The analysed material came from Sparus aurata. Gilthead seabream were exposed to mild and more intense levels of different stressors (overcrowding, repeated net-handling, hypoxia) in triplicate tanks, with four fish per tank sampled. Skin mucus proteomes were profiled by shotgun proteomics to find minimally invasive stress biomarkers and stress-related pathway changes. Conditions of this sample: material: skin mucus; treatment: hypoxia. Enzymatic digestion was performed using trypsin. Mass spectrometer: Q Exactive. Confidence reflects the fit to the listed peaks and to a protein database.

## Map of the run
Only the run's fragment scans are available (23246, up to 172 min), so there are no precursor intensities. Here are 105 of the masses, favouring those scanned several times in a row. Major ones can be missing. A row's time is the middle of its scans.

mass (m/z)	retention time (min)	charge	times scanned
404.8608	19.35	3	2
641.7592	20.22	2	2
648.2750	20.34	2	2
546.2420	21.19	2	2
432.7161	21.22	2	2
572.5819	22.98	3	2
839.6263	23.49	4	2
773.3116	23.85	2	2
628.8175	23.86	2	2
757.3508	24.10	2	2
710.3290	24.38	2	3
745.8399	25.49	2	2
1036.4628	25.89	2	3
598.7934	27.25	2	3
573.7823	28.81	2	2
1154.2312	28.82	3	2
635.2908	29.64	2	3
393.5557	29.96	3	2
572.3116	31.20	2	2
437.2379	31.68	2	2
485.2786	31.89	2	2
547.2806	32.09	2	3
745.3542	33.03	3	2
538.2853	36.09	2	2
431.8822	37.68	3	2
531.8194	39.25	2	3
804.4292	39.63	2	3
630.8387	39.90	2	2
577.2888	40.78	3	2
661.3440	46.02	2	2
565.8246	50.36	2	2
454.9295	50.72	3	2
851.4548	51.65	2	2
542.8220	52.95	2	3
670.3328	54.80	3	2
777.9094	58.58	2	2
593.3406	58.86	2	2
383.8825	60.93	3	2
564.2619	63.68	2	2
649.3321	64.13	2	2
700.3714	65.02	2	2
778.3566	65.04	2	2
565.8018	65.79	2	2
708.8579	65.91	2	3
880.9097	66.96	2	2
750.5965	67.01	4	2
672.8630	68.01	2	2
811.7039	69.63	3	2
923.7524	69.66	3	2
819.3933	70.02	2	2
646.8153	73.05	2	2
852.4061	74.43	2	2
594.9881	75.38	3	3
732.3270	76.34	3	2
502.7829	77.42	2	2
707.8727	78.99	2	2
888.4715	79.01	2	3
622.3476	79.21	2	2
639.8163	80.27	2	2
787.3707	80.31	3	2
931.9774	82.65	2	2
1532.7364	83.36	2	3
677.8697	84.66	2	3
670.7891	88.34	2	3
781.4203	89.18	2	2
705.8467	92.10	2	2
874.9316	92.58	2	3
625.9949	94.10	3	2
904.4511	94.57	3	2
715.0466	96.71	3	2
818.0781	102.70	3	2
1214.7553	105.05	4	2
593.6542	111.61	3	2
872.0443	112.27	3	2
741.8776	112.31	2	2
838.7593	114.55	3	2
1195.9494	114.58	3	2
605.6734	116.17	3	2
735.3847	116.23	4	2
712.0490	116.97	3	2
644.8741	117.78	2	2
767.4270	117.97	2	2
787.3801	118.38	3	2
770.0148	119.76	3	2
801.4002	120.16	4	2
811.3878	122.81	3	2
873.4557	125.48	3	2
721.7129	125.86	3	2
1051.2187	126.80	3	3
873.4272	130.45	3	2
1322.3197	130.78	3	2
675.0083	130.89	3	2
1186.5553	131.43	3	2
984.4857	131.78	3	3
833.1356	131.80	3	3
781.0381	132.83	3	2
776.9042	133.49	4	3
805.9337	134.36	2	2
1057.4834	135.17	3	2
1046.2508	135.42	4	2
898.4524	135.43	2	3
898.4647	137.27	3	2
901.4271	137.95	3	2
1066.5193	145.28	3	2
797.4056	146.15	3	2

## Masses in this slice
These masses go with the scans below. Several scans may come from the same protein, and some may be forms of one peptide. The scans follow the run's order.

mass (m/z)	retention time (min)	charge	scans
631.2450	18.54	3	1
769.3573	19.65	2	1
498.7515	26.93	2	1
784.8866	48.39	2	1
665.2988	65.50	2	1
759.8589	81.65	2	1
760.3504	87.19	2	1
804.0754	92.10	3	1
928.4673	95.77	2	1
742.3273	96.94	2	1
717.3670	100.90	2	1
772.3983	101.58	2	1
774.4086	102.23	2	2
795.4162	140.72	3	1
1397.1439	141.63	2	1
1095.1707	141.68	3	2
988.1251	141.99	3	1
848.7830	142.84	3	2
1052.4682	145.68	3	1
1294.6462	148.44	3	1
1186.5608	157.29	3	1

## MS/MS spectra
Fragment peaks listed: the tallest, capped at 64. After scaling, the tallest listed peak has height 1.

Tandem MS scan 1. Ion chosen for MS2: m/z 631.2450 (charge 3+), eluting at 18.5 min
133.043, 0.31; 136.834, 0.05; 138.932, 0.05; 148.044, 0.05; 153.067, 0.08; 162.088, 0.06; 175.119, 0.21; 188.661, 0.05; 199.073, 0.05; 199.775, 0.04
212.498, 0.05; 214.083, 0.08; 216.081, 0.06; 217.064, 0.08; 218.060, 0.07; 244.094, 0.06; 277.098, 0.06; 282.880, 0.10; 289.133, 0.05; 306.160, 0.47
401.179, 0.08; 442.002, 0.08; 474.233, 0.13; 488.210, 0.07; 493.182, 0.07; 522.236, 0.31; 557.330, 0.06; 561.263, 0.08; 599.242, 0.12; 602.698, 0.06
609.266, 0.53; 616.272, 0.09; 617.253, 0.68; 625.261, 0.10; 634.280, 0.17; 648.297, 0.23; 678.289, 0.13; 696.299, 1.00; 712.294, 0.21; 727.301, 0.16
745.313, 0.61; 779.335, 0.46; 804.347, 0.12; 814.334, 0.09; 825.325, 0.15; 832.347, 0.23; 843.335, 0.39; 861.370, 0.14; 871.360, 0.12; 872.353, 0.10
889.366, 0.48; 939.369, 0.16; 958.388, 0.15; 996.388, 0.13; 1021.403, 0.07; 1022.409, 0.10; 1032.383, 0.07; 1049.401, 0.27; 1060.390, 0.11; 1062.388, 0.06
Sequence: ERDTDQSGC(cam)M(ox)SSSEMR - 99%
Protein: Calpain-2 catalytic subunit (LOC115597147, A0A671YMV5)
Fragment ions:
133.043, 0.31 = imm. C(cam); 136.834, 0.05 = ?; 138.932, 0.05 = ?; 148.044, 0.05 = ?; 153.067, 0.08 = ?; 162.088, 0.06 = ?; 175.119, 0.21 = y1; 188.661, 0.05 = ?; 199.073, 0.05 = ?; 199.775, 0.04 = ?
212.498, 0.05 = ?; 214.083, 0.08 = ?; 216.081, 0.06 = ?; 217.064, 0.08 = ?; 218.060, 0.07 = internal GC(cam); 244.094, 0.06 = internal DQ; 277.098, 0.06 = ?; 282.880, 0.10 = ?; 289.133, 0.05 = y2-NH3; 306.160, 0.47 = y2
401.179, 0.08 = b3; 442.002, 0.08 = ?; 474.233, 0.13 = ?; 488.210, 0.07 = internal RDTD; 493.182, 0.07 = y8-H2O 2+; 522.236, 0.31 = y4; 557.330, 0.06 = ?; 561.263, 0.08 = ?; 599.242, 0.12 = b5-H2O; 602.698, 0.06 = ?
609.266, 0.53 = y5; 616.272, 0.09 = ?; 617.253, 0.68 = b5; 625.261, 0.10 = ?; 634.280, 0.17 = ?; 648.297, 0.23 = ?; 678.289, 0.13 = y6-H2O; 696.299, 1.00 = y6; 712.294, 0.21 = ?; 727.301, 0.16 = b6-H2O
745.313, 0.61 = b6; 779.335, 0.46 = y7-CH4SO; 804.347, 0.12 = a7; 814.334, 0.09 = b7-H2O; 825.325, 0.15 = y7-H2O; 832.347, 0.23 = b7; 843.335, 0.39 = y7; 861.370, 0.14 = a8; 871.360, 0.12 = b8-H2O; 872.353, 0.10 = ?
889.366, 0.48 = b8; 939.369, 0.16 = y8-CH4SO; 958.388, 0.15 = ?; 996.388, 0.13 = y9-CH4SO; 1021.403, 0.07 = a9; 1022.409, 0.10 = ?; 1032.383, 0.07 = ?; 1049.401, 0.27 = b9; 1060.390, 0.11 = y9; 1062.388, 0.06 = ?

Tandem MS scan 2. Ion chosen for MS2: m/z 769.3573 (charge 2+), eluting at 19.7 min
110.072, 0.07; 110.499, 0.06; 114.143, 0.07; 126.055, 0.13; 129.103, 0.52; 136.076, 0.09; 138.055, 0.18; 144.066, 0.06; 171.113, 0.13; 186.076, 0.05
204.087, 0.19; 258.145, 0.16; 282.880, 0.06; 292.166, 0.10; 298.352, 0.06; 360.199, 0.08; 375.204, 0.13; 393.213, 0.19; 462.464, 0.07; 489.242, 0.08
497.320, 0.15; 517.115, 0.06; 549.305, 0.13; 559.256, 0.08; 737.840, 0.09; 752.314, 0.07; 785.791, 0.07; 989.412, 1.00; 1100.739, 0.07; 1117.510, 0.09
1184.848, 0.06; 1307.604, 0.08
Sequence: IGSYKPQC(cam)DEQGR - 99%
Protein: CD74 molecule, major histocompatibility complex, class II invariant chain a (cd74a, A0A671WL77)
Fragment ions:
110.072, 0.07 = ?; 110.499, 0.06 = ?; 114.143, 0.07 = ?; 126.055, 0.13 = ?; 129.103, 0.52 = ?; 136.076, 0.09 = imm. Y; 138.055, 0.18 = ?; 144.066, 0.06 = ?; 171.113, 0.13 = b2; 186.076, 0.05 = ?
204.087, 0.19 = ?; 258.145, 0.16 = b3; 282.880, 0.06 = ?; 292.166, 0.10 = internal YK; 298.352, 0.06 = ?; 360.199, 0.08 = y3; 375.204, 0.13 = ?; 393.213, 0.19 = ?; 462.464, 0.07 = ?; 489.242, 0.08 = y4
497.320, 0.15 = ?; 517.115, 0.06 = ?; 549.305, 0.13 = b5; 559.256, 0.08 = y9 2+; 737.840, 0.09 = ?; 752.314, 0.07 = ?; 785.791, 0.07 = ?; 989.412, 1.00 = y8; 1100.739, 0.07 = ?; 1117.510, 0.09 = y9
1184.848, 0.06 = ?; 1307.604, 0.08 = ?

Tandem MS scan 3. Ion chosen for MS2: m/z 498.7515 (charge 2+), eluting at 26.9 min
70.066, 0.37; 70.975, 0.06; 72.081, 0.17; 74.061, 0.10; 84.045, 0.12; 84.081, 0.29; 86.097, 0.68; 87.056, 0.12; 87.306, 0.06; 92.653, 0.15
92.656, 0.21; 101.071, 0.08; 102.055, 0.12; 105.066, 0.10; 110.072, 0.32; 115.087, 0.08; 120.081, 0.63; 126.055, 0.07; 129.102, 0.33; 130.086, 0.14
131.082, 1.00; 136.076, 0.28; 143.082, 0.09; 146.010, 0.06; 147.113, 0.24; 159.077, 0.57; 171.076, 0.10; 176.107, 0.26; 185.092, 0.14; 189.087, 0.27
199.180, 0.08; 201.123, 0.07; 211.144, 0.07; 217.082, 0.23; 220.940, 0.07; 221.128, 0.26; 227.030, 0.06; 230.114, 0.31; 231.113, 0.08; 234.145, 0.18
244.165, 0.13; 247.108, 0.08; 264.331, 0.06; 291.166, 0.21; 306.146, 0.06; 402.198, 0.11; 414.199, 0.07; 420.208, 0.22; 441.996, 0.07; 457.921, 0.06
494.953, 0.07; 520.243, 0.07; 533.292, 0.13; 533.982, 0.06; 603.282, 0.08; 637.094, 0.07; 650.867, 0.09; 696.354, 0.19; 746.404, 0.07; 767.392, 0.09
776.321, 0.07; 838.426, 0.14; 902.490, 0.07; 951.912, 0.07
Sequence: SAAAYIEGSK - 99%
Protein: ATP synthase subunit d, mitochondrial (LOC115584057, A0A671TY78)
Fragment ions:
70.066, 0.37 = ?; 70.975, 0.06 = ?; 72.081, 0.17 = ?; 74.061, 0.10 = ?; 84.045, 0.12 = imm. E-H2O; 84.081, 0.29 = imm. K-NH3; 86.097, 0.68 = imm. L/I; 87.056, 0.12 = ?; 87.306, 0.06 = ?; 92.653, 0.15 = ?
92.656, 0.21 = ?; 101.071, 0.08 = ?; 102.055, 0.12 = imm. E; 105.066, 0.10 = ?; 110.072, 0.32 = ?; 115.087, 0.08 = internal AA-CO; 120.081, 0.63 = ?; 126.055, 0.07 = ?; 129.102, 0.33 = y1-H2O; 130.086, 0.14 = y1-NH3
131.082, 1.00 = a2; 136.076, 0.28 = imm. Y; 143.082, 0.09 = internal AA; 146.010, 0.06 = ?; 147.113, 0.24 = y1; 159.077, 0.57 = b2; 171.076, 0.10 = ?; 176.107, 0.26 = ?; 185.092, 0.14 = ?; 189.087, 0.27 = ?
199.180, 0.08 = ?; 201.123, 0.07 = ?; 211.144, 0.07 = ?; 217.082, 0.23 = ?; 220.940, 0.07 = ?; 221.128, 0.26 = ?; 227.030, 0.06 = ?; 230.114, 0.31 = b3; 231.113, 0.08 = ?; 234.145, 0.18 = y2
244.165, 0.13 = ?; 247.108, 0.08 = ?; 264.331, 0.06 = ?; 291.166, 0.21 = y3; 306.146, 0.06 = internal AAY; 402.198, 0.11 = y4-H2O; 414.199, 0.07 = ?; 420.208, 0.22 = y4; 441.996, 0.07 = ?; 457.921, 0.06 = ?
494.953, 0.07 = ?; 520.243, 0.07 = ?; 533.292, 0.13 = y5; 533.982, 0.06 = ?; 603.282, 0.08 = ?; 637.094, 0.07 = ?; 650.867, 0.09 = ?; 696.354, 0.19 = y6; 746.404, 0.07 = ?; 767.392, 0.09 = y7
776.321, 0.07 = ?; 838.426, 0.14 = y8; 902.490, 0.07 = ?; 951.912, 0.07 = ?

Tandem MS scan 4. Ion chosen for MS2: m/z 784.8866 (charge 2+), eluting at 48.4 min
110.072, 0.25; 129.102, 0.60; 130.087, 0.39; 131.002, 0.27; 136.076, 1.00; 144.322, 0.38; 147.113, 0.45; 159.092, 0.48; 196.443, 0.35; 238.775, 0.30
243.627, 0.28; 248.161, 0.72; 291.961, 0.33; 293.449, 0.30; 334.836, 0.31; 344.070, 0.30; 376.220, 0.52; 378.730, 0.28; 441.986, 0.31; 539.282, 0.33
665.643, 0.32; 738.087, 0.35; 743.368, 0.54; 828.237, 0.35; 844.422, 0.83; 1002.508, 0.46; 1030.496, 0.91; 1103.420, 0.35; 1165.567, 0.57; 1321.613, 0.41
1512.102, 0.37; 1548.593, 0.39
Sequence: SQRELETWYQTK - 99%
Protein: Keratin, type I cytoskeletal 13-like (LOC115576003, A0A671WE89) (or a close relative)
Fragment ions:
110.072, 0.25 = ?; 129.102, 0.60 = y1-H2O; 130.087, 0.39 = y1-NH3; 131.002, 0.27 = ?; 136.076, 1.00 = imm. Y; 144.322, 0.38 = ?; 147.113, 0.45 = y1; 159.092, 0.48 = imm. W; 196.443, 0.35 = ?; 238.775, 0.30 = ?
243.627, 0.28 = ?; 248.161, 0.72 = y2; 291.961, 0.33 = ?; 293.449, 0.30 = ?; 334.836, 0.31 = ?; 344.070, 0.30 = ?; 376.220, 0.52 = y3; 378.730, 0.28 = ?; 441.986, 0.31 = ?; 539.282, 0.33 = y4
665.643, 0.32 = ?; 738.087, 0.35 = ?; 743.368, 0.54 = b6; 828.237, 0.35 = ?; 844.422, 0.83 = b7; 1002.508, 0.46 = ?; 1030.496, 0.91 = b8; 1103.420, 0.35 = ?; 1165.567, 0.57 = ?; 1321.613, 0.41 = b10
1512.102, 0.37 = ?; 1548.593, 0.39 = ?

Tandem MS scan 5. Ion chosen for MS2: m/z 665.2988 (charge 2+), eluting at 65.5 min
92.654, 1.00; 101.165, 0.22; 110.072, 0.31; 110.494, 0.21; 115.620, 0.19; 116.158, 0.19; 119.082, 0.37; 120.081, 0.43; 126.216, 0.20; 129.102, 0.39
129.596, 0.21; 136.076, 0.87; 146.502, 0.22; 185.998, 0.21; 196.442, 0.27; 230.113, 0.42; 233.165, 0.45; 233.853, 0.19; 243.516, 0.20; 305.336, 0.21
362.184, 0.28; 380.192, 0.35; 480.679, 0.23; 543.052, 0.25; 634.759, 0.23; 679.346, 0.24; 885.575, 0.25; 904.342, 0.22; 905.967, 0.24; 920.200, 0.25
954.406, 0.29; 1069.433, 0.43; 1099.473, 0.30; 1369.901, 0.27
Sequence: LFDDC(cam)TQQFR - 90%
Protein: Serine/threonine protein phosphatase 2A regulatory subunit (ppp2r5cb, A0A671YJ62)
Fragment ions:
92.654, 1.00 = ?; 101.165, 0.22 = ?; 110.072, 0.31 = ?; 110.494, 0.21 = ?; 115.620, 0.19 = ?; 116.158, 0.19 = ?; 119.082, 0.37 = ?; 120.081, 0.43 = imm. F; 126.216, 0.20 = ?; 129.102, 0.39 = ?
129.596, 0.21 = ?; 136.076, 0.87 = ?; 146.502, 0.22 = ?; 185.998, 0.21 = ?; 196.442, 0.27 = ?; 230.113, 0.42 = ?; 233.165, 0.45 = a2; 233.853, 0.19 = ?; 243.516, 0.20 = ?; 305.336, 0.21 = ?
362.184, 0.28 = ?; 380.192, 0.35 = ?; 480.679, 0.23 = ?; 543.052, 0.25 = ?; 634.759, 0.23 = ?; 679.346, 0.24 = y5; 885.575, 0.25 = ?; 904.342, 0.22 = ?; 905.967, 0.24 = ?; 920.200, 0.25 = ?
954.406, 0.29 = y7; 1069.433, 0.43 = y8; 1099.473, 0.30 = ?; 1369.901, 0.27 = ?

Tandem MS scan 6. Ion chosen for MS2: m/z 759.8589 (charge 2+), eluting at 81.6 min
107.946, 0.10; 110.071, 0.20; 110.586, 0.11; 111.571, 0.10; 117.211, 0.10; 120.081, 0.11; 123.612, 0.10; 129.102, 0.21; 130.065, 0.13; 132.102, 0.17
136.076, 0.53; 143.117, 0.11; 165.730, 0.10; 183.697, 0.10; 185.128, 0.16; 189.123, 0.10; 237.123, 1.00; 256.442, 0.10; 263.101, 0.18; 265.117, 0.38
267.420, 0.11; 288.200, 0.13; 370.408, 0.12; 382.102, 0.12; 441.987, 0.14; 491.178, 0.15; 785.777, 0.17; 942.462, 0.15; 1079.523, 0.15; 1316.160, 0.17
Sequence: TYINGKPDYDYGL - 90%
Protein: Glutathione S-transferase omega (GSTO1, A0A671WJM6)
Fragment ions:
107.946, 0.10 = ?; 110.071, 0.20 = ?; 110.586, 0.11 = ?; 111.571, 0.10 = ?; 117.211, 0.10 = ?; 120.081, 0.11 = ?; 123.612, 0.10 = ?; 129.102, 0.21 = ?; 130.065, 0.13 = ?; 132.102, 0.17 = y1
136.076, 0.53 = imm. Y; 143.117, 0.11 = ?; 165.730, 0.10 = ?; 183.697, 0.10 = ?; 185.128, 0.16 = ?; 189.123, 0.10 = y2; 237.123, 1.00 = a2; 256.442, 0.10 = ?; 263.101, 0.18 = ?; 265.117, 0.38 = b2
267.420, 0.11 = ?; 288.200, 0.13 = ?; 370.408, 0.12 = ?; 382.102, 0.12 = ?; 441.987, 0.14 = ?; 491.178, 0.15 = internal PDYD; 785.777, 0.17 = ?; 942.462, 0.15 = ?; 1079.523, 0.15 = ?; 1316.160, 0.17 = ?

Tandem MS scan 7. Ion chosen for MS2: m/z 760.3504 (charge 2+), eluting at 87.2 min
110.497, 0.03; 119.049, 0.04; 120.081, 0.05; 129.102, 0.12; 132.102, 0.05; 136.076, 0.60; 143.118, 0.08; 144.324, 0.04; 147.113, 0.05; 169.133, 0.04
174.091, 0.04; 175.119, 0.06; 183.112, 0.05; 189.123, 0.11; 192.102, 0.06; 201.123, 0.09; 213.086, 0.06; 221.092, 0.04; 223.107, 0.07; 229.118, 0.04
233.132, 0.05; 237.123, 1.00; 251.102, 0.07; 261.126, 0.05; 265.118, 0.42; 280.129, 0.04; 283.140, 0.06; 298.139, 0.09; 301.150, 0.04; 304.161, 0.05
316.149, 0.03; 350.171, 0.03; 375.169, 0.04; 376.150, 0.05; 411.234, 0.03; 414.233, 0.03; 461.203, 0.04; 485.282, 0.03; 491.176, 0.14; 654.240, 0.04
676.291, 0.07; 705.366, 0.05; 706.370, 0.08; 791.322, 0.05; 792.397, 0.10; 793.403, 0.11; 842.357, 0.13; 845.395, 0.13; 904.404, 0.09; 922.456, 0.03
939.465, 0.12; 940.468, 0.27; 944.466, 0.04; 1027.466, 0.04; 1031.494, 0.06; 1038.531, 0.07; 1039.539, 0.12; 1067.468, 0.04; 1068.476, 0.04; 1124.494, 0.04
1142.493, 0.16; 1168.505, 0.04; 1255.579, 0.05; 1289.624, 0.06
Relative to scan 6, the neutral mass is about 0.98 Da heavier. Shared peaks include that scan's b2, y1 and y2.
Sequence: TYIN(deam)GKPDYDYGL - 99%
Protein: Glutathione S-transferase omega (GSTO1, A0A671WJM6)
Fragment ions:
110.497, 0.03 = ?; 119.049, 0.04 = ?; 120.081, 0.05 = ?; 129.102, 0.12 = ?; 132.102, 0.05 = y1; 136.076, 0.60 = imm. Y; 143.118, 0.08 = ?; 144.324, 0.04 = ?; 147.113, 0.05 = ?; 169.133, 0.04 = ?
174.091, 0.04 = ?; 175.119, 0.06 = ?; 183.112, 0.05 = ?; 189.123, 0.11 = y2; 192.102, 0.06 = ?; 201.123, 0.09 = internal IN(deam)-CO; 213.086, 0.06 = internal PD; 221.092, 0.04 = internal YG; 223.107, 0.07 = ?; 229.118, 0.04 = internal IN(deam)
233.132, 0.05 = ?; 237.123, 1.00 = a2; 251.102, 0.07 = ?; 261.126, 0.05 = ?; 265.118, 0.42 = b2; 280.129, 0.04 = ?; 283.140, 0.06 = ?; 298.139, 0.09 = ?; 301.150, 0.04 = internal N(deam)GK; 304.161, 0.05 = ?
316.149, 0.03 = ?; 350.171, 0.03 = ?; 375.169, 0.04 = ?; 376.150, 0.05 = internal PDY; 411.234, 0.03 = ?; 414.233, 0.03 = internal IN(deam)GK; 461.203, 0.04 = ?; 485.282, 0.03 = ?; 491.176, 0.14 = internal PDYD; 654.240, 0.04 = internal PDYDY
676.291, 0.07 = ?; 705.366, 0.05 = ?; 706.370, 0.08 = ?; 791.322, 0.05 = ?; 792.397, 0.10 = ?; 793.403, 0.11 = ?; 842.357, 0.13 = y7; 845.395, 0.13 = ?; 904.404, 0.09 = ?; 922.456, 0.03 = ?
939.465, 0.12 = ?; 940.468, 0.27 = ?; 944.466, 0.04 = ?; 1027.466, 0.04 = y9; 1031.494, 0.06 = ?; 1038.531, 0.07 = ?; 1039.539, 0.12 = ?; 1067.468, 0.04 = ?; 1068.476, 0.04 = ?; 1124.494, 0.04 = y10-H2O
1142.493, 0.16 = y10; 1168.505, 0.04 = b10; 1255.579, 0.05 = y11; 1289.624, 0.06 = ?

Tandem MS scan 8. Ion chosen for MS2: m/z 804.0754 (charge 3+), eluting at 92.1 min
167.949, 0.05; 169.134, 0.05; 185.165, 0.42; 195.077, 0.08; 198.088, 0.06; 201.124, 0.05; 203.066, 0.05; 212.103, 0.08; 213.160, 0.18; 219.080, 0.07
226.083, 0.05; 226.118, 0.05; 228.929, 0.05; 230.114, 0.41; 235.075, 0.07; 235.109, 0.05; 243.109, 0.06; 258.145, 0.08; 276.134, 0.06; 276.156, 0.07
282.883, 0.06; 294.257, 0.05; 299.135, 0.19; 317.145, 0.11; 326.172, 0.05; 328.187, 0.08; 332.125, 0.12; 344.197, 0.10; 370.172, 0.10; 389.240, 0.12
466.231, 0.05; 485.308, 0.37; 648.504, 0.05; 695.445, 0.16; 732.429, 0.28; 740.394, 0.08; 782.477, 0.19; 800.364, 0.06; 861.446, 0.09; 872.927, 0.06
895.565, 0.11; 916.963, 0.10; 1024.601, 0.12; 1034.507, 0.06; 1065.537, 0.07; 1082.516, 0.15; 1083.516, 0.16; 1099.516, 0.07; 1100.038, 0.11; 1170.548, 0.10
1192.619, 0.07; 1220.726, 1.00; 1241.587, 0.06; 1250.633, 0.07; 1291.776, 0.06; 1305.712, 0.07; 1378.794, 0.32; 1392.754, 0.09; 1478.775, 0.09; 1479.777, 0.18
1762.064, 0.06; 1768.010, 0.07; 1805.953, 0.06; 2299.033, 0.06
Sequence: VLDSFQNQSSLDSEKPFVLEK - 90%
Protein: 3-hydroxyisobutyryl-CoA hydrolase (HIBCH, A0A671U7J7)
Fragment ions:
167.949, 0.05 = ?; 169.134, 0.05 = ?; 185.165, 0.42 = a2; 195.077, 0.08 = ?; 198.088, 0.06 = ?; 201.124, 0.05 = ?; 203.066, 0.05 = ?; 212.103, 0.08 = ?; 213.160, 0.18 = b2; 219.080, 0.07 = ?
226.083, 0.05 = ?; 226.118, 0.05 = ?; 228.929, 0.05 = ?; 230.114, 0.41 = ?; 235.075, 0.07 = ?; 235.109, 0.05 = ?; 243.109, 0.06 = ?; 258.145, 0.08 = y2-H2O; 276.134, 0.06 = ?; 276.156, 0.07 = y2
282.883, 0.06 = ?; 294.257, 0.05 = ?; 299.135, 0.19 = ?; 317.145, 0.11 = ?; 326.172, 0.05 = ?; 328.187, 0.08 = b3; 332.125, 0.12 = ?; 344.197, 0.10 = ?; 370.172, 0.10 = ?; 389.240, 0.12 = y3
466.231, 0.05 = ?; 485.308, 0.37 = ?; 648.504, 0.05 = ?; 695.445, 0.16 = ?; 732.429, 0.28 = y6; 740.394, 0.08 = ?; 782.477, 0.19 = ?; 800.364, 0.06 = ?; 861.446, 0.09 = ?; 872.927, 0.06 = ?
895.565, 0.11 = ?; 916.963, 0.10 = ?; 1024.601, 0.12 = ?; 1034.507, 0.06 = ?; 1065.537, 0.07 = ?; 1082.516, 0.15 = ?; 1083.516, 0.16 = ?; 1099.516, 0.07 = ?; 1100.038, 0.11 = ?; 1170.548, 0.10 = ?
1192.619, 0.07 = ?; 1220.726, 1.00 = ?; 1241.587, 0.06 = ?; 1250.633, 0.07 = ?; 1291.776, 0.06 = ?; 1305.712, 0.07 = ?; 1378.794, 0.32 = ?; 1392.754, 0.09 = ?; 1478.775, 0.09 = y13; 1479.777, 0.18 = ?
1762.064, 0.06 = ?; 1768.010, 0.07 = ?; 1805.953, 0.06 = ?; 2299.033, 0.06 = ?
Probably co-isolated: TQSAPVELSPLPQLK [z=2] - 230.114 b2, 317.145 b3, 485.308 y4, 695.445 y6, 782.477 y7, 895.565 y8, 1024.601 y9, 1220.726 y11, 1378.794 y13

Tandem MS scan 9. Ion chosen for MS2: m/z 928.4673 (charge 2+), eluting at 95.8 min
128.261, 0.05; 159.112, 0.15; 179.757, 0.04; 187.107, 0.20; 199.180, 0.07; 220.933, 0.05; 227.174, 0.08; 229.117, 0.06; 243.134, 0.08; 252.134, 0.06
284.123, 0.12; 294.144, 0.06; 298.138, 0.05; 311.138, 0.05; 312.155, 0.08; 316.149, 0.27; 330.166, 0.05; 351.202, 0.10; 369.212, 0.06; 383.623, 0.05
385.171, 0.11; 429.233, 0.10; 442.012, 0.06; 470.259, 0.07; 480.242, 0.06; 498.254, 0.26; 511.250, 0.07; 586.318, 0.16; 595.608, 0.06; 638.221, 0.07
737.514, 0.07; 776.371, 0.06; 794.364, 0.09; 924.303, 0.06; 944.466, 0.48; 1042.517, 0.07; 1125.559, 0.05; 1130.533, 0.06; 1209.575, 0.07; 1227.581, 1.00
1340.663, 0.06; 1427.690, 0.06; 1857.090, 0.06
Sequence: SVELSIPADPANLDSEAK - 90%
Protein: acetyl-CoA carboxylase (ACACA, A0A671UZ66)
Fragment ions:
128.261, 0.05 = ?; 159.112, 0.15 = a2; 179.757, 0.04 = ?; 187.107, 0.20 = b2; 199.180, 0.07 = ?; 220.933, 0.05 = ?; 227.174, 0.08 = ?; 229.117, 0.06 = internal VE; 243.134, 0.08 = internal EL; 252.134, 0.06 = ?
284.123, 0.12 = internal PAD; 294.144, 0.06 = ?; 298.138, 0.05 = b3-H2O; 311.138, 0.05 = ?; 312.155, 0.08 = ?; 316.149, 0.27 = b3; 330.166, 0.05 = y3-NH3; 351.202, 0.10 = ?; 369.212, 0.06 = internal SIPA; 383.623, 0.05 = ?
385.171, 0.11 = ?; 429.233, 0.10 = b4; 442.012, 0.06 = ?; 470.259, 0.07 = ?; 480.242, 0.06 = ?; 498.254, 0.26 = b5-H2O; 511.250, 0.07 = internal PANLD; 586.318, 0.16 = ?; 595.608, 0.06 = ?; 638.221, 0.07 = ?
737.514, 0.07 = ?; 776.371, 0.06 = y7; 794.364, 0.09 = ?; 924.303, 0.06 = ?; 944.466, 0.48 = y9; 1042.517, 0.07 = ?; 1125.559, 0.05 = ?; 1130.533, 0.06 = y11; 1209.575, 0.07 = y12-H2O; 1227.581, 1.00 = y12
1340.663, 0.06 = y13; 1427.690, 0.06 = y14; 1857.090, 0.06 = ?

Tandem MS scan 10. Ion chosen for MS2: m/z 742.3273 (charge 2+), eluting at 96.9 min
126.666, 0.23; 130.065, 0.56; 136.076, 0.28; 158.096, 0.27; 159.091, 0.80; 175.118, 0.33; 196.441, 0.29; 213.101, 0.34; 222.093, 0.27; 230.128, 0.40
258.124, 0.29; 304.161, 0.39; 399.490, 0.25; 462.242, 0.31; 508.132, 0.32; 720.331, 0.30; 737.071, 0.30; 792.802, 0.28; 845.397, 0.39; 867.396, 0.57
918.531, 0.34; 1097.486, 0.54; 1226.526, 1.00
Sequence: WAETEFEETWR - 99%
Protein: Calpain-2 catalytic subunit (LOC115597147, A0A671YMV5)
Fragment ions:
126.666, 0.23 = ?; 130.065, 0.56 = ?; 136.076, 0.28 = ?; 158.096, 0.27 = ?; 159.091, 0.80 = imm. W; 175.118, 0.33 = y1; 196.441, 0.29 = ?; 213.101, 0.34 = ?; 222.093, 0.27 = ?; 230.128, 0.40 = a2
258.124, 0.29 = b2; 304.161, 0.39 = ?; 399.490, 0.25 = ?; 462.242, 0.31 = y3; 508.132, 0.32 = ?; 720.331, 0.30 = y5; 737.071, 0.30 = ?; 792.802, 0.28 = ?; 845.397, 0.39 = ?; 867.396, 0.57 = y6
918.531, 0.34 = ?; 1097.486, 0.54 = y8; 1226.526, 1.00 = y9

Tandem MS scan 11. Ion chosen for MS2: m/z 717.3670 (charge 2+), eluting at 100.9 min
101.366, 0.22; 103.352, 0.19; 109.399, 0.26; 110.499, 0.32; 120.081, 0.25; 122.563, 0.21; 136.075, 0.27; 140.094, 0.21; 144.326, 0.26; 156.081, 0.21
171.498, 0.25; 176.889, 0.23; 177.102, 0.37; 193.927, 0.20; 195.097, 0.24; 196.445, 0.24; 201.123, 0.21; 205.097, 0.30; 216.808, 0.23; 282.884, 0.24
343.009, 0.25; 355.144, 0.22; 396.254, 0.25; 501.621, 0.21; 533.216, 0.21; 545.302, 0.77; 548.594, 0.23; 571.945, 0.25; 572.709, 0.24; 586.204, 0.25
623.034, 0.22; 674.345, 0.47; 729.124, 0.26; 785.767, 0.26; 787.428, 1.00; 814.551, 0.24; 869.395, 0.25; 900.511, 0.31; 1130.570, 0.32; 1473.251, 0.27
Sequence: GFVDDIIEPATTR - 99%
Protein: Propionyl-CoA carboxylase beta chain, mitochondrial (PCCB, A0A671WPX5)
Fragment ions:
101.366, 0.22 = ?; 103.352, 0.19 = ?; 109.399, 0.26 = ?; 110.499, 0.32 = ?; 120.081, 0.25 = imm. F; 122.563, 0.21 = ?; 136.075, 0.27 = ?; 140.094, 0.21 = ?; 144.326, 0.26 = ?; 156.081, 0.21 = ?
171.498, 0.25 = ?; 176.889, 0.23 = ?; 177.102, 0.37 = a2; 193.927, 0.20 = ?; 195.097, 0.24 = ?; 196.445, 0.24 = ?; 201.123, 0.21 = ?; 205.097, 0.30 = b2; 216.808, 0.23 = ?; 282.884, 0.24 = ?
343.009, 0.25 = ?; 355.144, 0.22 = ?; 396.254, 0.25 = ?; 501.621, 0.21 = ?; 533.216, 0.21 = ?; 545.302, 0.77 = y5; 548.594, 0.23 = ?; 571.945, 0.25 = ?; 572.709, 0.24 = ?; 586.204, 0.25 = ?
623.034, 0.22 = ?; 674.345, 0.47 = y6; 729.124, 0.26 = ?; 785.767, 0.26 = ?; 787.428, 1.00 = y7; 814.551, 0.24 = ?; 869.395, 0.25 = ?; 900.511, 0.31 = y8; 1130.570, 0.32 = y10; 1473.251, 0.27 = ?

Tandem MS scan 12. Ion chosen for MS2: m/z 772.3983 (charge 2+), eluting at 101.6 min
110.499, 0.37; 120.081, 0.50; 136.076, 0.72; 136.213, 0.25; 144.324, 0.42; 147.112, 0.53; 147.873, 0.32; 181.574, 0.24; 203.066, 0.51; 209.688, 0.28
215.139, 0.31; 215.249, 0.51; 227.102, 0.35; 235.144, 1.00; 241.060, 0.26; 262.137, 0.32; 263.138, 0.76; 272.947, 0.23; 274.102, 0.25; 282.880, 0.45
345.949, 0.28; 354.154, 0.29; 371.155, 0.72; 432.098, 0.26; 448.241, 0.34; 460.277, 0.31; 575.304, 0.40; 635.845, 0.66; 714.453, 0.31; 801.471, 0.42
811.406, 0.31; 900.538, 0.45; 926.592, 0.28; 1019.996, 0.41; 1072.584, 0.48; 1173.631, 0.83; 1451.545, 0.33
Sequence: SDAPTGDVLLDEALK - 99%
Protein: Golgi phosphoprotein 3 (LOC115592890, A0A671UP43)
Fragment ions:
110.499, 0.37 = ?; 120.081, 0.50 = ?; 136.076, 0.72 = ?; 136.213, 0.25 = ?; 144.324, 0.42 = ?; 147.112, 0.53 = y1; 147.873, 0.32 = ?; 181.574, 0.24 = ?; 203.066, 0.51 = b2; 209.688, 0.28 = ?
215.139, 0.31 = ?; 215.249, 0.51 = ?; 227.102, 0.35 = ?; 235.144, 1.00 = ?; 241.060, 0.26 = ?; 262.137, 0.32 = ?; 263.138, 0.76 = ?; 272.947, 0.23 = ?; 274.102, 0.25 = b3; 282.880, 0.45 = ?
345.949, 0.28 = ?; 354.154, 0.29 = ?; 371.155, 0.72 = b4; 432.098, 0.26 = ?; 448.241, 0.34 = ?; 460.277, 0.31 = y4; 575.304, 0.40 = y5; 635.845, 0.66 = y12 2+; 714.453, 0.31 = ?; 801.471, 0.42 = y7
811.406, 0.31 = ?; 900.538, 0.45 = y8; 926.592, 0.28 = ?; 1019.996, 0.41 = ?; 1072.584, 0.48 = y10; 1173.631, 0.83 = y11; 1451.545, 0.33 = ?

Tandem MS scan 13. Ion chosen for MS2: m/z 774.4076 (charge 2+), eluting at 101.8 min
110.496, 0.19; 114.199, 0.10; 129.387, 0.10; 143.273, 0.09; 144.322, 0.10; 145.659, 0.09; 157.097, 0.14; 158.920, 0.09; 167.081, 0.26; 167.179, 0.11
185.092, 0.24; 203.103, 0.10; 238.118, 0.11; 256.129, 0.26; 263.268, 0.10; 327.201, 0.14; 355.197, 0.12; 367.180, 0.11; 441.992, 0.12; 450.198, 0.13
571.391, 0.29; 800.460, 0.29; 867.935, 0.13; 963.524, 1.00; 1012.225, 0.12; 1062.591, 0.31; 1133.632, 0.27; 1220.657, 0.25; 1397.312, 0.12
Sequence: ETPSAVYNDIGLLR - 90%
Protein: trypsin (LOC115596837, A0A671WY39)
Fragment ions:
110.496, 0.19 = ?; 114.199, 0.10 = ?; 129.387, 0.10 = ?; 143.273, 0.09 = ?; 144.322, 0.10 = ?; 145.659, 0.09 = ?; 157.097, 0.14 = internal PS-CO; 158.920, 0.09 = ?; 167.081, 0.26 = internal PS-H2O; 167.179, 0.11 = ?
185.092, 0.24 = internal PS; 203.103, 0.10 = a2; 238.118, 0.11 = internal PSA-H2O; 256.129, 0.26 = internal PSA; 263.268, 0.10 = ?; 327.201, 0.14 = ?; 355.197, 0.12 = internal PSAV; 367.180, 0.11 = ?; 441.992, 0.12 = ?; 450.198, 0.13 = ?
571.391, 0.29 = y5; 800.460, 0.29 = y7; 867.935, 0.13 = ?; 963.524, 1.00 = y8; 1012.225, 0.12 = ?; 1062.591, 0.31 = y9; 1133.632, 0.27 = y10; 1220.657, 0.25 = y11; 1397.312, 0.12 = ?

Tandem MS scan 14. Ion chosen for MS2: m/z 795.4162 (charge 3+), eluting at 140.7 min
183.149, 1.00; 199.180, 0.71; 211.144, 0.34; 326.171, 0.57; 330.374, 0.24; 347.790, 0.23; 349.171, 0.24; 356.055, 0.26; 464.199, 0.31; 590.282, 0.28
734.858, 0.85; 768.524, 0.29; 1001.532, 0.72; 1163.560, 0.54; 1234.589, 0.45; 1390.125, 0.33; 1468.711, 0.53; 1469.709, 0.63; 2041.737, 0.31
Sequence: LLPLDTYVPHAAAVMDLVDSDK at M+1 - 60%
Protein: Fucose mutarotase (FUOM, A0A671YJT1), if the peptide is right
Fragment ions:
183.149, 1.00 = internal LP-CO; 199.180, 0.71 = a2; 211.144, 0.34 = internal LP; 326.171, 0.57 = internal PLD; 330.374, 0.24 = ?; 347.790, 0.23 = ?; 349.171, 0.24 = y3; 356.055, 0.26 = ?; 464.199, 0.31 = y4; 590.282, 0.28 = internal PLDTY
734.858, 0.85 = y14 2+; 768.524, 0.29 = ?; 1001.532, 0.72 = ?; 1163.560, 0.54 = y11; 1234.589, 0.45 = y12; 1390.125, 0.33 = ?; 1468.711, 0.53 = y14; 1469.709, 0.63 = y14 isotope; 2041.737, 0.31 = ?

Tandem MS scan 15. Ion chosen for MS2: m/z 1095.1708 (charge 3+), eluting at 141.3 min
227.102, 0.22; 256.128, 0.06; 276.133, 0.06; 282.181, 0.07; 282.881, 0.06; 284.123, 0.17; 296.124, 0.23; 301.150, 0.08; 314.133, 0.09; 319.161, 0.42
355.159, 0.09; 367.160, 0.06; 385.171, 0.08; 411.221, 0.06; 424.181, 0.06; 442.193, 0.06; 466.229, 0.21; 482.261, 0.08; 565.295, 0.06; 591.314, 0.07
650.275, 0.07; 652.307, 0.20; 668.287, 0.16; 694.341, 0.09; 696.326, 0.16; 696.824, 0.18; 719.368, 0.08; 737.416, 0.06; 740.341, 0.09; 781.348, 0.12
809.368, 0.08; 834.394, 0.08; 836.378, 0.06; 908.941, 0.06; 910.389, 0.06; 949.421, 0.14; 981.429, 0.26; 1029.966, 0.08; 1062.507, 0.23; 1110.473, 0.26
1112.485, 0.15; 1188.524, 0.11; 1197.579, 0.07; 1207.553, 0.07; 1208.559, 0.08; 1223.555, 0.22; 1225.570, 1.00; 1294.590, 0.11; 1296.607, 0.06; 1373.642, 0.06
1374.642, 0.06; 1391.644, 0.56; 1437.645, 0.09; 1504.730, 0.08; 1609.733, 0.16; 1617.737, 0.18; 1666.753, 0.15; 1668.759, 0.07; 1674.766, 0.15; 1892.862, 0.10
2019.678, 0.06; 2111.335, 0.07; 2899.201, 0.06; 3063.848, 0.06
Sequence: KSDLFQDDLYPDTAGPEPALEAEEWFDGK - 99%
Protein: Coronin (CORO1C, A0A671X2Y6)
Fragment ions:
227.102, 0.22 = internal PE; 256.128, 0.06 = ?; 276.133, 0.06 = internal FQ; 282.181, 0.07 = internal PAL; 282.881, 0.06 = ?; 284.123, 0.17 = internal GPE; 296.124, 0.23 = ?; 301.150, 0.08 = y3-H2O; 314.133, 0.09 = b3-NH3; 319.161, 0.42 = y3
355.159, 0.09 = internal AGPE; 367.160, 0.06 = ?; 385.171, 0.08 = internal PDTA; 411.221, 0.06 = internal EPAL; 424.181, 0.06 = ?; 442.193, 0.06 = internal PDTAG; 466.229, 0.21 = y4; 482.261, 0.08 = internal PALEA; 565.295, 0.06 = ?; 591.314, 0.07 = b5
650.275, 0.07 = ?; 652.307, 0.20 = y5; 668.287, 0.16 = ?; 694.341, 0.09 = ?; 696.326, 0.16 = y12 2+; 696.824, 0.18 = y12 2+ isotope; 719.368, 0.08 = b6; 737.416, 0.06 = ?; 740.341, 0.09 = ?; 781.348, 0.12 = y6
809.368, 0.08 = y14 2+; 834.394, 0.08 = b7; 836.378, 0.06 = ?; 908.941, 0.06 = ?; 910.389, 0.06 = y7; 949.421, 0.14 = b8; 981.429, 0.26 = y8; 1029.966, 0.08 = y19 2+; 1062.507, 0.23 = b9; 1110.473, 0.26 = y9
1112.485, 0.15 = ?; 1188.524, 0.11 = ?; 1197.579, 0.07 = a10; 1207.553, 0.07 = b10-H2O; 1208.559, 0.08 = b10-H2O isotope; 1223.555, 0.22 = y10; 1225.570, 1.00 = b10; 1294.590, 0.11 = y11; 1296.607, 0.06 = ?; 1373.642, 0.06 = y12-H2O
1374.642, 0.06 = y12-H2O isotope; 1391.644, 0.56 = y12; 1437.645, 0.09 = b12; 1504.730, 0.08 = ?; 1609.733, 0.16 = b14; 1617.737, 0.18 = y14; 1666.753, 0.15 = b15; 1668.759, 0.07 = ?; 1674.766, 0.15 = y15; 1892.862, 0.10 = b17
2019.678, 0.06 = ?; 2111.335, 0.07 = ?; 2899.201, 0.06 = ?; 3063.848, 0.06 = ?

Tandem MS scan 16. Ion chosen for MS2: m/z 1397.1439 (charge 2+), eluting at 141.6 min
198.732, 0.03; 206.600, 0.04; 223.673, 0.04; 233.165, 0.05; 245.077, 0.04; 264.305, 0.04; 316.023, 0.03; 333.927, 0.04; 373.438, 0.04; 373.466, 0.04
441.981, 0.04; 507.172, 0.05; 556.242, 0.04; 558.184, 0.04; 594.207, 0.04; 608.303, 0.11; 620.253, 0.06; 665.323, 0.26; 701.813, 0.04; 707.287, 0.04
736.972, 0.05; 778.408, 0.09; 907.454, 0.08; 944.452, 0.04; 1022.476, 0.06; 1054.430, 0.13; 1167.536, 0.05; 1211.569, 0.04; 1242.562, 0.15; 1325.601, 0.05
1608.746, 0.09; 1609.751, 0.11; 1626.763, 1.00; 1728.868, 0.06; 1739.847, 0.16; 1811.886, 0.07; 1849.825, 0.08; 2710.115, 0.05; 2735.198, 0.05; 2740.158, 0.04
Sequence: LFEDDSFEALPSSLGYDELGPNSYK - 90%
Protein: Calpain-2 catalytic subunit (LOC115597147, A0A671YMV5)
Fragment ions:
198.732, 0.03 = ?; 206.600, 0.04 = ?; 223.673, 0.04 = ?; 233.165, 0.05 = a2; 245.077, 0.04 = internal ED; 264.305, 0.04 = ?; 316.023, 0.03 = ?; 333.927, 0.04 = ?; 373.438, 0.04 = ?; 373.466, 0.04 = ?
441.981, 0.04 = ?; 507.172, 0.05 = internal FEDD; 556.242, 0.04 = ?; 558.184, 0.04 = ?; 594.207, 0.04 = ?; 608.303, 0.11 = y5; 620.253, 0.06 = b5; 665.323, 0.26 = y6; 701.813, 0.04 = ?; 707.287, 0.04 = b6
736.972, 0.05 = ?; 778.408, 0.09 = y7; 907.454, 0.08 = y8; 944.452, 0.04 = ?; 1022.476, 0.06 = y9; 1054.430, 0.13 = b9; 1167.536, 0.05 = ?; 1211.569, 0.04 = ?; 1242.562, 0.15 = y11; 1325.601, 0.05 = ?
1608.746, 0.09 = b15; 1609.751, 0.11 = y15-NH3; 1626.763, 1.00 = y15; 1728.868, 0.06 = ?; 1739.847, 0.16 = y16; 1811.886, 0.07 = ?; 1849.825, 0.08 = ?; 2710.115, 0.05 = ?; 2735.198, 0.05 = ?; 2740.158, 0.04 = ?

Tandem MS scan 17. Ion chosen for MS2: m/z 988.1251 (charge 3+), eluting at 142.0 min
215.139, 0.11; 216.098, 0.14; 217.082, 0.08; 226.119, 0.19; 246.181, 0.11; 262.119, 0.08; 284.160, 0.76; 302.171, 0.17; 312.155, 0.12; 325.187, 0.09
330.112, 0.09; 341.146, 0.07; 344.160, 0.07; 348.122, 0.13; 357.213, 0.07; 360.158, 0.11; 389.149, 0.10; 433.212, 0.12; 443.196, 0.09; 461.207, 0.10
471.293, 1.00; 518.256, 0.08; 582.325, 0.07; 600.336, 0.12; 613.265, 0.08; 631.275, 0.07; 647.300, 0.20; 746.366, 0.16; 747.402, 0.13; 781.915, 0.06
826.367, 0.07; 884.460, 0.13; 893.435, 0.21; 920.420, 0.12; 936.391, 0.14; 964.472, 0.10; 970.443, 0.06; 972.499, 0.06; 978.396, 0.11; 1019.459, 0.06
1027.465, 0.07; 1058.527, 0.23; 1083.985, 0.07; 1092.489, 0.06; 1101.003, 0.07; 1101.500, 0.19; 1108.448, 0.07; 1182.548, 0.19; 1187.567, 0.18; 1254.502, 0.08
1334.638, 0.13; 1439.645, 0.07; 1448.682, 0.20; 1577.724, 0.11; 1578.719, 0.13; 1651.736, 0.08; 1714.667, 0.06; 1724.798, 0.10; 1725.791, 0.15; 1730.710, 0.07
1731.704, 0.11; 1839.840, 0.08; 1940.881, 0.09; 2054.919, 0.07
Sequence: STLMDTLFNTNFENFESSHFEPQVK - 99%
Protein: Septin (SEPTIN10, A0A671WK05)
Fragment ions:
215.139, 0.11 = internal TL; 216.098, 0.14 = internal NT; 217.082, 0.08 = internal DT; 226.119, 0.19 = internal PQ; 246.181, 0.11 = y2; 262.119, 0.08 = internal FN; 284.160, 0.76 = b3-H2O; 302.171, 0.17 = b3; 312.155, 0.12 = ?; 325.187, 0.09 = internal PQV
330.112, 0.09 = internal MDT-H2O; 341.146, 0.07 = ?; 344.160, 0.07 = ?; 348.122, 0.13 = internal MDT; 357.213, 0.07 = y3-NH3; 360.158, 0.11 = internal LMD; 389.149, 0.10 = ?; 433.212, 0.12 = b4; 443.196, 0.09 = ?; 461.207, 0.10 = internal TLMD
471.293, 1.00 = y4; 518.256, 0.08 = ?; 582.325, 0.07 = y5-H2O; 600.336, 0.12 = y5; 613.265, 0.08 = ?; 631.275, 0.07 = b6-H2O; 647.300, 0.20 = ?; 746.366, 0.16 = ?; 747.402, 0.13 = y6; 781.915, 0.06 = ?
826.367, 0.07 = ?; 884.460, 0.13 = y7; 893.435, 0.21 = ?; 920.420, 0.12 = ?; 936.391, 0.14 = ?; 964.472, 0.10 = ?; 970.443, 0.06 = y16 2+; 972.499, 0.06 = ?; 978.396, 0.11 = ?; 1019.459, 0.06 = ?
1027.465, 0.07 = y17 2+; 1058.527, 0.23 = y9; 1083.985, 0.07 = ?; 1092.489, 0.06 = y18-NH3 2+; 1101.003, 0.07 = y18 2+; 1101.500, 0.19 = ?; 1108.448, 0.07 = ?; 1182.548, 0.19 = ?; 1187.567, 0.18 = y10; 1254.502, 0.08 = ?
1334.638, 0.13 = y11; 1439.645, 0.07 = ?; 1448.682, 0.20 = y12; 1577.724, 0.11 = y13; 1578.719, 0.13 = y13 isotope; 1651.736, 0.08 = ?; 1714.667, 0.06 = ?; 1724.798, 0.10 = y14; 1725.791, 0.15 = y14 isotope; 1730.710, 0.07 = ?
1731.704, 0.11 = ?; 1839.840, 0.08 = ?; 1940.881, 0.09 = ?; 2054.919, 0.07 = ?

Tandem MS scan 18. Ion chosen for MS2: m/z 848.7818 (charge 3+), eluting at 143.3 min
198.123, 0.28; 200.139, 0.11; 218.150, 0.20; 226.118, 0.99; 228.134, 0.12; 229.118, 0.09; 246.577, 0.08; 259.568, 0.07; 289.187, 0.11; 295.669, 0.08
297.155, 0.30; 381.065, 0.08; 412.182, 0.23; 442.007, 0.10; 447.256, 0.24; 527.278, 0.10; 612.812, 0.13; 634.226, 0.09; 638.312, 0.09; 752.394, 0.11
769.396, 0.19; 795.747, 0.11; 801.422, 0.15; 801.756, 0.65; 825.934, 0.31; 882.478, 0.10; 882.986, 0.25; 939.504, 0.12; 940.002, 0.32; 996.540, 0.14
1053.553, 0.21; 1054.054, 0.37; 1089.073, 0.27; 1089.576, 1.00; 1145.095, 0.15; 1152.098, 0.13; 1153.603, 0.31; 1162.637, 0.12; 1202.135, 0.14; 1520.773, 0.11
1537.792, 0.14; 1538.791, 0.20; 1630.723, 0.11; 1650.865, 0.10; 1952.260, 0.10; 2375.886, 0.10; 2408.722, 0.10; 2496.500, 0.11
Sequence: AAPQADLNLILAEVRETYESAAAK - 90%
Protein: Keratin, type I cytoskeletal 13-like (LOC115576003, A0A671WE89) (or a close relative)
Fragment ions:
198.123, 0.28 = ?; 200.139, 0.11 = y2-H2O; 218.150, 0.20 = y2; 226.118, 0.99 = ?; 228.134, 0.12 = ?; 229.118, 0.09 = ?; 246.577, 0.08 = ?; 259.568, 0.07 = ?; 289.187, 0.11 = y3; 295.669, 0.08 = ?
297.155, 0.30 = internal APQ; 381.065, 0.08 = ?; 412.182, 0.23 = internal PQAD; 442.007, 0.10 = ?; 447.256, 0.24 = y5; 527.278, 0.10 = ?; 612.812, 0.13 = y11 2+; 634.226, 0.09 = ?; 638.312, 0.09 = ?; 752.394, 0.11 = ?
769.396, 0.19 = y14 2+; 795.747, 0.11 = ?; 801.422, 0.15 = y22 3+; 801.756, 0.65 = ?; 825.934, 0.31 = y15 2+; 882.478, 0.10 = y16 2+; 882.986, 0.25 = ?; 939.504, 0.12 = y17 2+; 940.002, 0.32 = ?; 996.540, 0.14 = ?
1053.553, 0.21 = y19 2+; 1054.054, 0.37 = y19 2+ isotope; 1089.073, 0.27 = y20 2+; 1089.576, 1.00 = ?; 1145.095, 0.15 = ?; 1152.098, 0.13 = ?; 1153.603, 0.31 = ?; 1162.637, 0.12 = ?; 1202.135, 0.14 = ?; 1520.773, 0.11 = ?
1537.792, 0.14 = y14; 1538.791, 0.20 = y14 isotope; 1630.723, 0.11 = ?; 1650.865, 0.10 = y15; 1952.260, 0.10 = ?; 2375.886, 0.10 = ?; 2408.722, 0.10 = ?; 2496.500, 0.11 = ?

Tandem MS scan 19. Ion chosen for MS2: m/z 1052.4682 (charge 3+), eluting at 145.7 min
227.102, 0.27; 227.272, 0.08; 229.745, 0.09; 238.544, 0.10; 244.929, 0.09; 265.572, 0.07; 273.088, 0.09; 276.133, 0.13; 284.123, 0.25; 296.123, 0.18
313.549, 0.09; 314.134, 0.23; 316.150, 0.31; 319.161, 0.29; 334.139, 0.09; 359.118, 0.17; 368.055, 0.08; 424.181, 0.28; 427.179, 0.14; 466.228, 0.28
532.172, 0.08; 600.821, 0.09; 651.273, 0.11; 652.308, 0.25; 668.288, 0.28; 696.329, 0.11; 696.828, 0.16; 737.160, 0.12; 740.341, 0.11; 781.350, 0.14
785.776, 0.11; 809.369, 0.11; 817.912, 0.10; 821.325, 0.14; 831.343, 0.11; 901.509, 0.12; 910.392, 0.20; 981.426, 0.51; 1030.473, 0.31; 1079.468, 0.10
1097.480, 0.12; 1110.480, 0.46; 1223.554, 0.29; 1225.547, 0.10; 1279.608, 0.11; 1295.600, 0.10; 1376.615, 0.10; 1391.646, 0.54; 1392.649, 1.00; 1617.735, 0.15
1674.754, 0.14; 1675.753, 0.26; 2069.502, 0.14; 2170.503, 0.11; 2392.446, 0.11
Against scan 15, this peptide measures about 128.11 Da lighter. The peaks in common include scan 15's y8, y9, y10, y12, y12 2+, y14, y14 2+ and y15. Moved by the same mass: scan 15's b8 to 821.325 (b7 here), b10 to 1097.480 (b9 here).
Sequence: SDLFQDDLYPDTAGPEPALEAEEWFDGK - 99%
Protein: Coronin (CORO1C, A0A671X2Y6)
Fragment ions:
227.102, 0.27 = internal PE; 227.272, 0.08 = ?; 229.745, 0.09 = ?; 238.544, 0.10 = ?; 244.929, 0.09 = ?; 265.572, 0.07 = ?; 273.088, 0.09 = ?; 276.133, 0.13 = internal FQ; 284.123, 0.25 = internal GPE; 296.123, 0.18 = internal PDT-H2O
313.549, 0.09 = ?; 314.134, 0.23 = internal PDT; 316.150, 0.31 = b3; 319.161, 0.29 = y3; 334.139, 0.09 = ?; 359.118, 0.17 = internal QDD; 368.055, 0.08 = ?; 424.181, 0.28 = ?; 427.179, 0.14 = ?; 466.228, 0.28 = y4
532.172, 0.08 = ?; 600.821, 0.09 = ?; 651.273, 0.11 = ?; 652.308, 0.25 = y5; 668.288, 0.28 = ?; 696.329, 0.11 = y12 2+; 696.828, 0.16 = y12 2+ isotope; 737.160, 0.12 = ?; 740.341, 0.11 = ?; 781.350, 0.14 = y6
785.776, 0.11 = ?; 809.369, 0.11 = y14 2+; 817.912, 0.10 = ?; 821.325, 0.14 = b7; 831.343, 0.11 = ?; 901.509, 0.12 = ?; 910.392, 0.20 = y7; 981.426, 0.51 = y8; 1030.473, 0.31 = ?; 1079.468, 0.10 = b9-H2O
1097.480, 0.12 = b9; 1110.480, 0.46 = y9; 1223.554, 0.29 = y10; 1225.547, 0.10 = y22 2+; 1279.608, 0.11 = ?; 1295.600, 0.10 = ?; 1376.615, 0.10 = ?; 1391.646, 0.54 = y12; 1392.649, 1.00 = ?; 1617.735, 0.15 = y14
1674.754, 0.14 = y15; 1675.753, 0.26 = y15 isotope; 2069.502, 0.14 = ?; 2170.503, 0.11 = ?; 2392.446, 0.11 = ?

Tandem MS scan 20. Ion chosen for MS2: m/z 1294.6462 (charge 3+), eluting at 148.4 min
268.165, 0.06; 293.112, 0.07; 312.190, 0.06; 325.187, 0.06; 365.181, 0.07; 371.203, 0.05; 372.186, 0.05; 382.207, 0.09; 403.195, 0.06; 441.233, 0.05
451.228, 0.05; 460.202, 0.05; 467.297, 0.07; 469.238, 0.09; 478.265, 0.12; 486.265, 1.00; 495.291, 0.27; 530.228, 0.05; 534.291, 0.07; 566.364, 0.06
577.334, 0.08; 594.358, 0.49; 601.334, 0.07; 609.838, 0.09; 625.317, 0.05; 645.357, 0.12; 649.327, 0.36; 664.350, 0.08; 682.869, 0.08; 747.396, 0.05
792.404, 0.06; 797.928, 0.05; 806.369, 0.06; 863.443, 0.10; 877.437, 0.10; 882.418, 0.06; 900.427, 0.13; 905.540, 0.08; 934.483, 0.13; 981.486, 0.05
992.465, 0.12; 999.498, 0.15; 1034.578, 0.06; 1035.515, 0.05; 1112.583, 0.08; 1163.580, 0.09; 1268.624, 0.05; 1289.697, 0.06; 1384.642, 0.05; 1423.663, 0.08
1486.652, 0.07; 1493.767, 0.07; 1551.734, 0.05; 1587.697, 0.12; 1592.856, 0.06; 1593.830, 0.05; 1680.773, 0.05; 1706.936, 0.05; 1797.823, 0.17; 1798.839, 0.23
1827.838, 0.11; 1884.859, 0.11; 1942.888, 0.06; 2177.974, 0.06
Sequence: NPLGLVPTLETTAGEVIYESPITCDYLDEVYPQNK - 99%
Protein: Glutathione S-transferase omega (GSTO1, A0A671WJM6)
Fragment ions:
268.165, 0.06 = internal PLG; 293.112, 0.07 = internal YE; 312.190, 0.06 = internal PTL; 325.187, 0.06 = b3; 365.181, 0.07 = b4-NH3; 371.203, 0.05 = y3-H2O; 372.186, 0.05 = y3-NH3; 382.207, 0.09 = b4; 403.195, 0.06 = ?; 441.233, 0.05 = internal PTLE
451.228, 0.05 = ?; 460.202, 0.05 = ?; 467.297, 0.07 = a5; 469.238, 0.09 = y4-NH3; 478.265, 0.12 = b5-NH3; 486.265, 1.00 = y4; 495.291, 0.27 = b5; 530.228, 0.05 = internal PITCD; 534.291, 0.07 = ?; 566.364, 0.06 = a6
577.334, 0.08 = b6-NH3; 594.358, 0.49 = b6; 601.334, 0.07 = ?; 609.838, 0.09 = ?; 625.317, 0.05 = ?; 645.357, 0.12 = ?; 649.327, 0.36 = y5; 664.350, 0.08 = ?; 682.869, 0.08 = ?; 747.396, 0.05 = ?
792.404, 0.06 = ?; 797.928, 0.05 = ?; 806.369, 0.06 = ?; 863.443, 0.10 = ?; 877.437, 0.10 = y7; 882.418, 0.06 = ?; 900.427, 0.13 = ?; 905.540, 0.08 = b9; 934.483, 0.13 = ?; 981.486, 0.05 = ?
992.465, 0.12 = y8; 999.498, 0.15 = ?; 1034.578, 0.06 = b10; 1035.515, 0.05 = ?; 1112.583, 0.08 = ?; 1163.580, 0.09 = ?; 1268.624, 0.05 = y10; 1289.697, 0.06 = b13-H2O; 1384.642, 0.05 = ?; 1423.663, 0.08 = ?
1486.652, 0.07 = y12; 1493.767, 0.07 = b15; 1551.734, 0.05 = ?; 1587.697, 0.12 = y13; 1592.856, 0.06 = b16; 1593.830, 0.05 = ?; 1680.773, 0.05 = ?; 1706.936, 0.05 = ?; 1797.823, 0.17 = y15; 1798.839, 0.23 = y15 isotope
1827.838, 0.11 = ?; 1884.859, 0.11 = y16; 1942.888, 0.06 = ?; 2177.974, 0.06 = ?

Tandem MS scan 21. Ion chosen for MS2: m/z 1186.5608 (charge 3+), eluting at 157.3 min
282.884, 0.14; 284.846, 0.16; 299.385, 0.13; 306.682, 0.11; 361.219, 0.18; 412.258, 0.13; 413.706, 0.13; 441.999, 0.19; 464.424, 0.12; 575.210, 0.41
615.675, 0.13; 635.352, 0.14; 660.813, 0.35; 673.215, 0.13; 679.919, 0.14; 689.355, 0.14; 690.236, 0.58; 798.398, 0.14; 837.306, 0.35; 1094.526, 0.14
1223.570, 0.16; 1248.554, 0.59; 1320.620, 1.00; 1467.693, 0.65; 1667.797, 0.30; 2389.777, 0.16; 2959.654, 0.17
Sequence: (pyro)-QYGNEDFLANLIAQAC(cam)VSIFPESGNFNVDSVR - 90%
Protein: T-complex protein 1 subunit theta (CCT8, A0A671WRU4)
Fragment ions:
282.884, 0.14 = ?; 284.846, 0.16 = ?; 299.385, 0.13 = ?; 306.682, 0.11 = ?; 361.219, 0.18 = y3; 412.258, 0.13 = internal LANL; 413.706, 0.13 = ?; 441.999, 0.19 = ?; 464.424, 0.12 = ?; 575.210, 0.41 = b5
615.675, 0.13 = ?; 635.352, 0.14 = ?; 660.813, 0.35 = y12 2+; 673.215, 0.13 = b6-NH3; 679.919, 0.14 = ?; 689.355, 0.14 = y6; 690.236, 0.58 = b6; 798.398, 0.14 = ?; 837.306, 0.35 = b7; 1094.526, 0.14 = y10
1223.570, 0.16 = y11; 1248.554, 0.59 = b11; 1320.620, 1.00 = y12; 1467.693, 0.65 = y13; 1667.797, 0.30 = y15; 2389.777, 0.16 = ?; 2959.654, 0.17 = ?

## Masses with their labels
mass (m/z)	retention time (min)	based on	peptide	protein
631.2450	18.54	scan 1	ERDTDQSGC(cam)M(ox)SSSEMR	Calpain-2 catalytic subunit (A0A671YMV5)
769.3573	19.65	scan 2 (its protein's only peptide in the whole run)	IGSYKPQC(cam)DEQGR	cd74a (rests on one peptide)
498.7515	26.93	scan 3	SAAAYIEGSK	ATP synthase subunit d, mitochondrial (A0A671TY78)
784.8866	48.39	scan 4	SQRELETWYQTK	Keratin, type I cytoskeletal 13-like (A0A671WE89) (or a close relative)
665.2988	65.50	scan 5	LFDDC(cam)TQQFR	ppp2r5cb
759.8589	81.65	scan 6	TYINGKPDYDYGL	GSTO1
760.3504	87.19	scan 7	TYIN(deam)GKPDYDYGL	GSTO1
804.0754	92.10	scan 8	VLDSFQNQSSLDSEKPFVLEK	HIBCH
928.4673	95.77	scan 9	SVELSIPADPANLDSEAK	ACACA
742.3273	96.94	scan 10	WAETEFEETWR	Calpain-2 catalytic subunit (A0A671YMV5)
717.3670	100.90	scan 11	GFVDDIIEPATTR	PCCB
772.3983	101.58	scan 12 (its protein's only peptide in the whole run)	SDAPTGDVLLDEALK	Golgi phosphoprotein 3 (A0A671UP43) (rests on one peptide)
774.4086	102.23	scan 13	ETPSAVYNDIGLLR	trypsin (A0A671WY39)
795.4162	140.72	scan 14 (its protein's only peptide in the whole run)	LLPLDTYVPHAAAVMDLVDSDK at M+1 (uncertain)	FUOM, if the peptide is right (rests on one peptide)
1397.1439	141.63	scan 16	LFEDDSFEALPSSLGYDELGPNSYK	Calpain-2 catalytic subunit (A0A671YMV5)
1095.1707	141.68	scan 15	KSDLFQDDLYPDTAGPEPALEAEEWFDGK	CORO1C
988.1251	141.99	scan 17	STLMDTLFNTNFENFESSHFEPQVK	SEPTIN10
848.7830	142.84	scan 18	AAPQADLNLILAEVRETYESAAAK	Keratin, type I cytoskeletal 13-like (A0A671WE89) (or a close relative)
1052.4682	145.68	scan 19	SDLFQDDLYPDTAGPEPALEAEEWFDGK	CORO1C
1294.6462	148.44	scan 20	NPLGLVPTLETTAGEVIYESPITCDYLDEVYPQNK	GSTO1
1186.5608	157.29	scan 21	(pyro)-QYGNEDFLANLIAQAC(cam)VSIFPESGNFNVDSVR	CCT8

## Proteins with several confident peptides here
- Scans 1, 10 and 16: 3 peptides of Calpain-2 catalytic subunit (LOC115597147, A0A671YMV5). These scans cover residues 45-69, 356-366 and 613-628 of its 700 residues.
- Scans 4 and 18: 2 peptides of Keratin, type I cytoskeletal 13-like (LOC115576003, A0A671WE89). These scans cover residues 260-295 of its 409 residues.
- Scans 6, 7 and 20: 2 peptides of Glutathione S-transferase omega (GSTO1, A0A671WJM6). These scans cover residues 65-99 and 227-239 of its 239 residues.
- Scans 15 and 19: 2 peptides of Coronin (CORO1C, A0A671X2Y6). These scans cover residues 1054-1082 of its 1174 residues.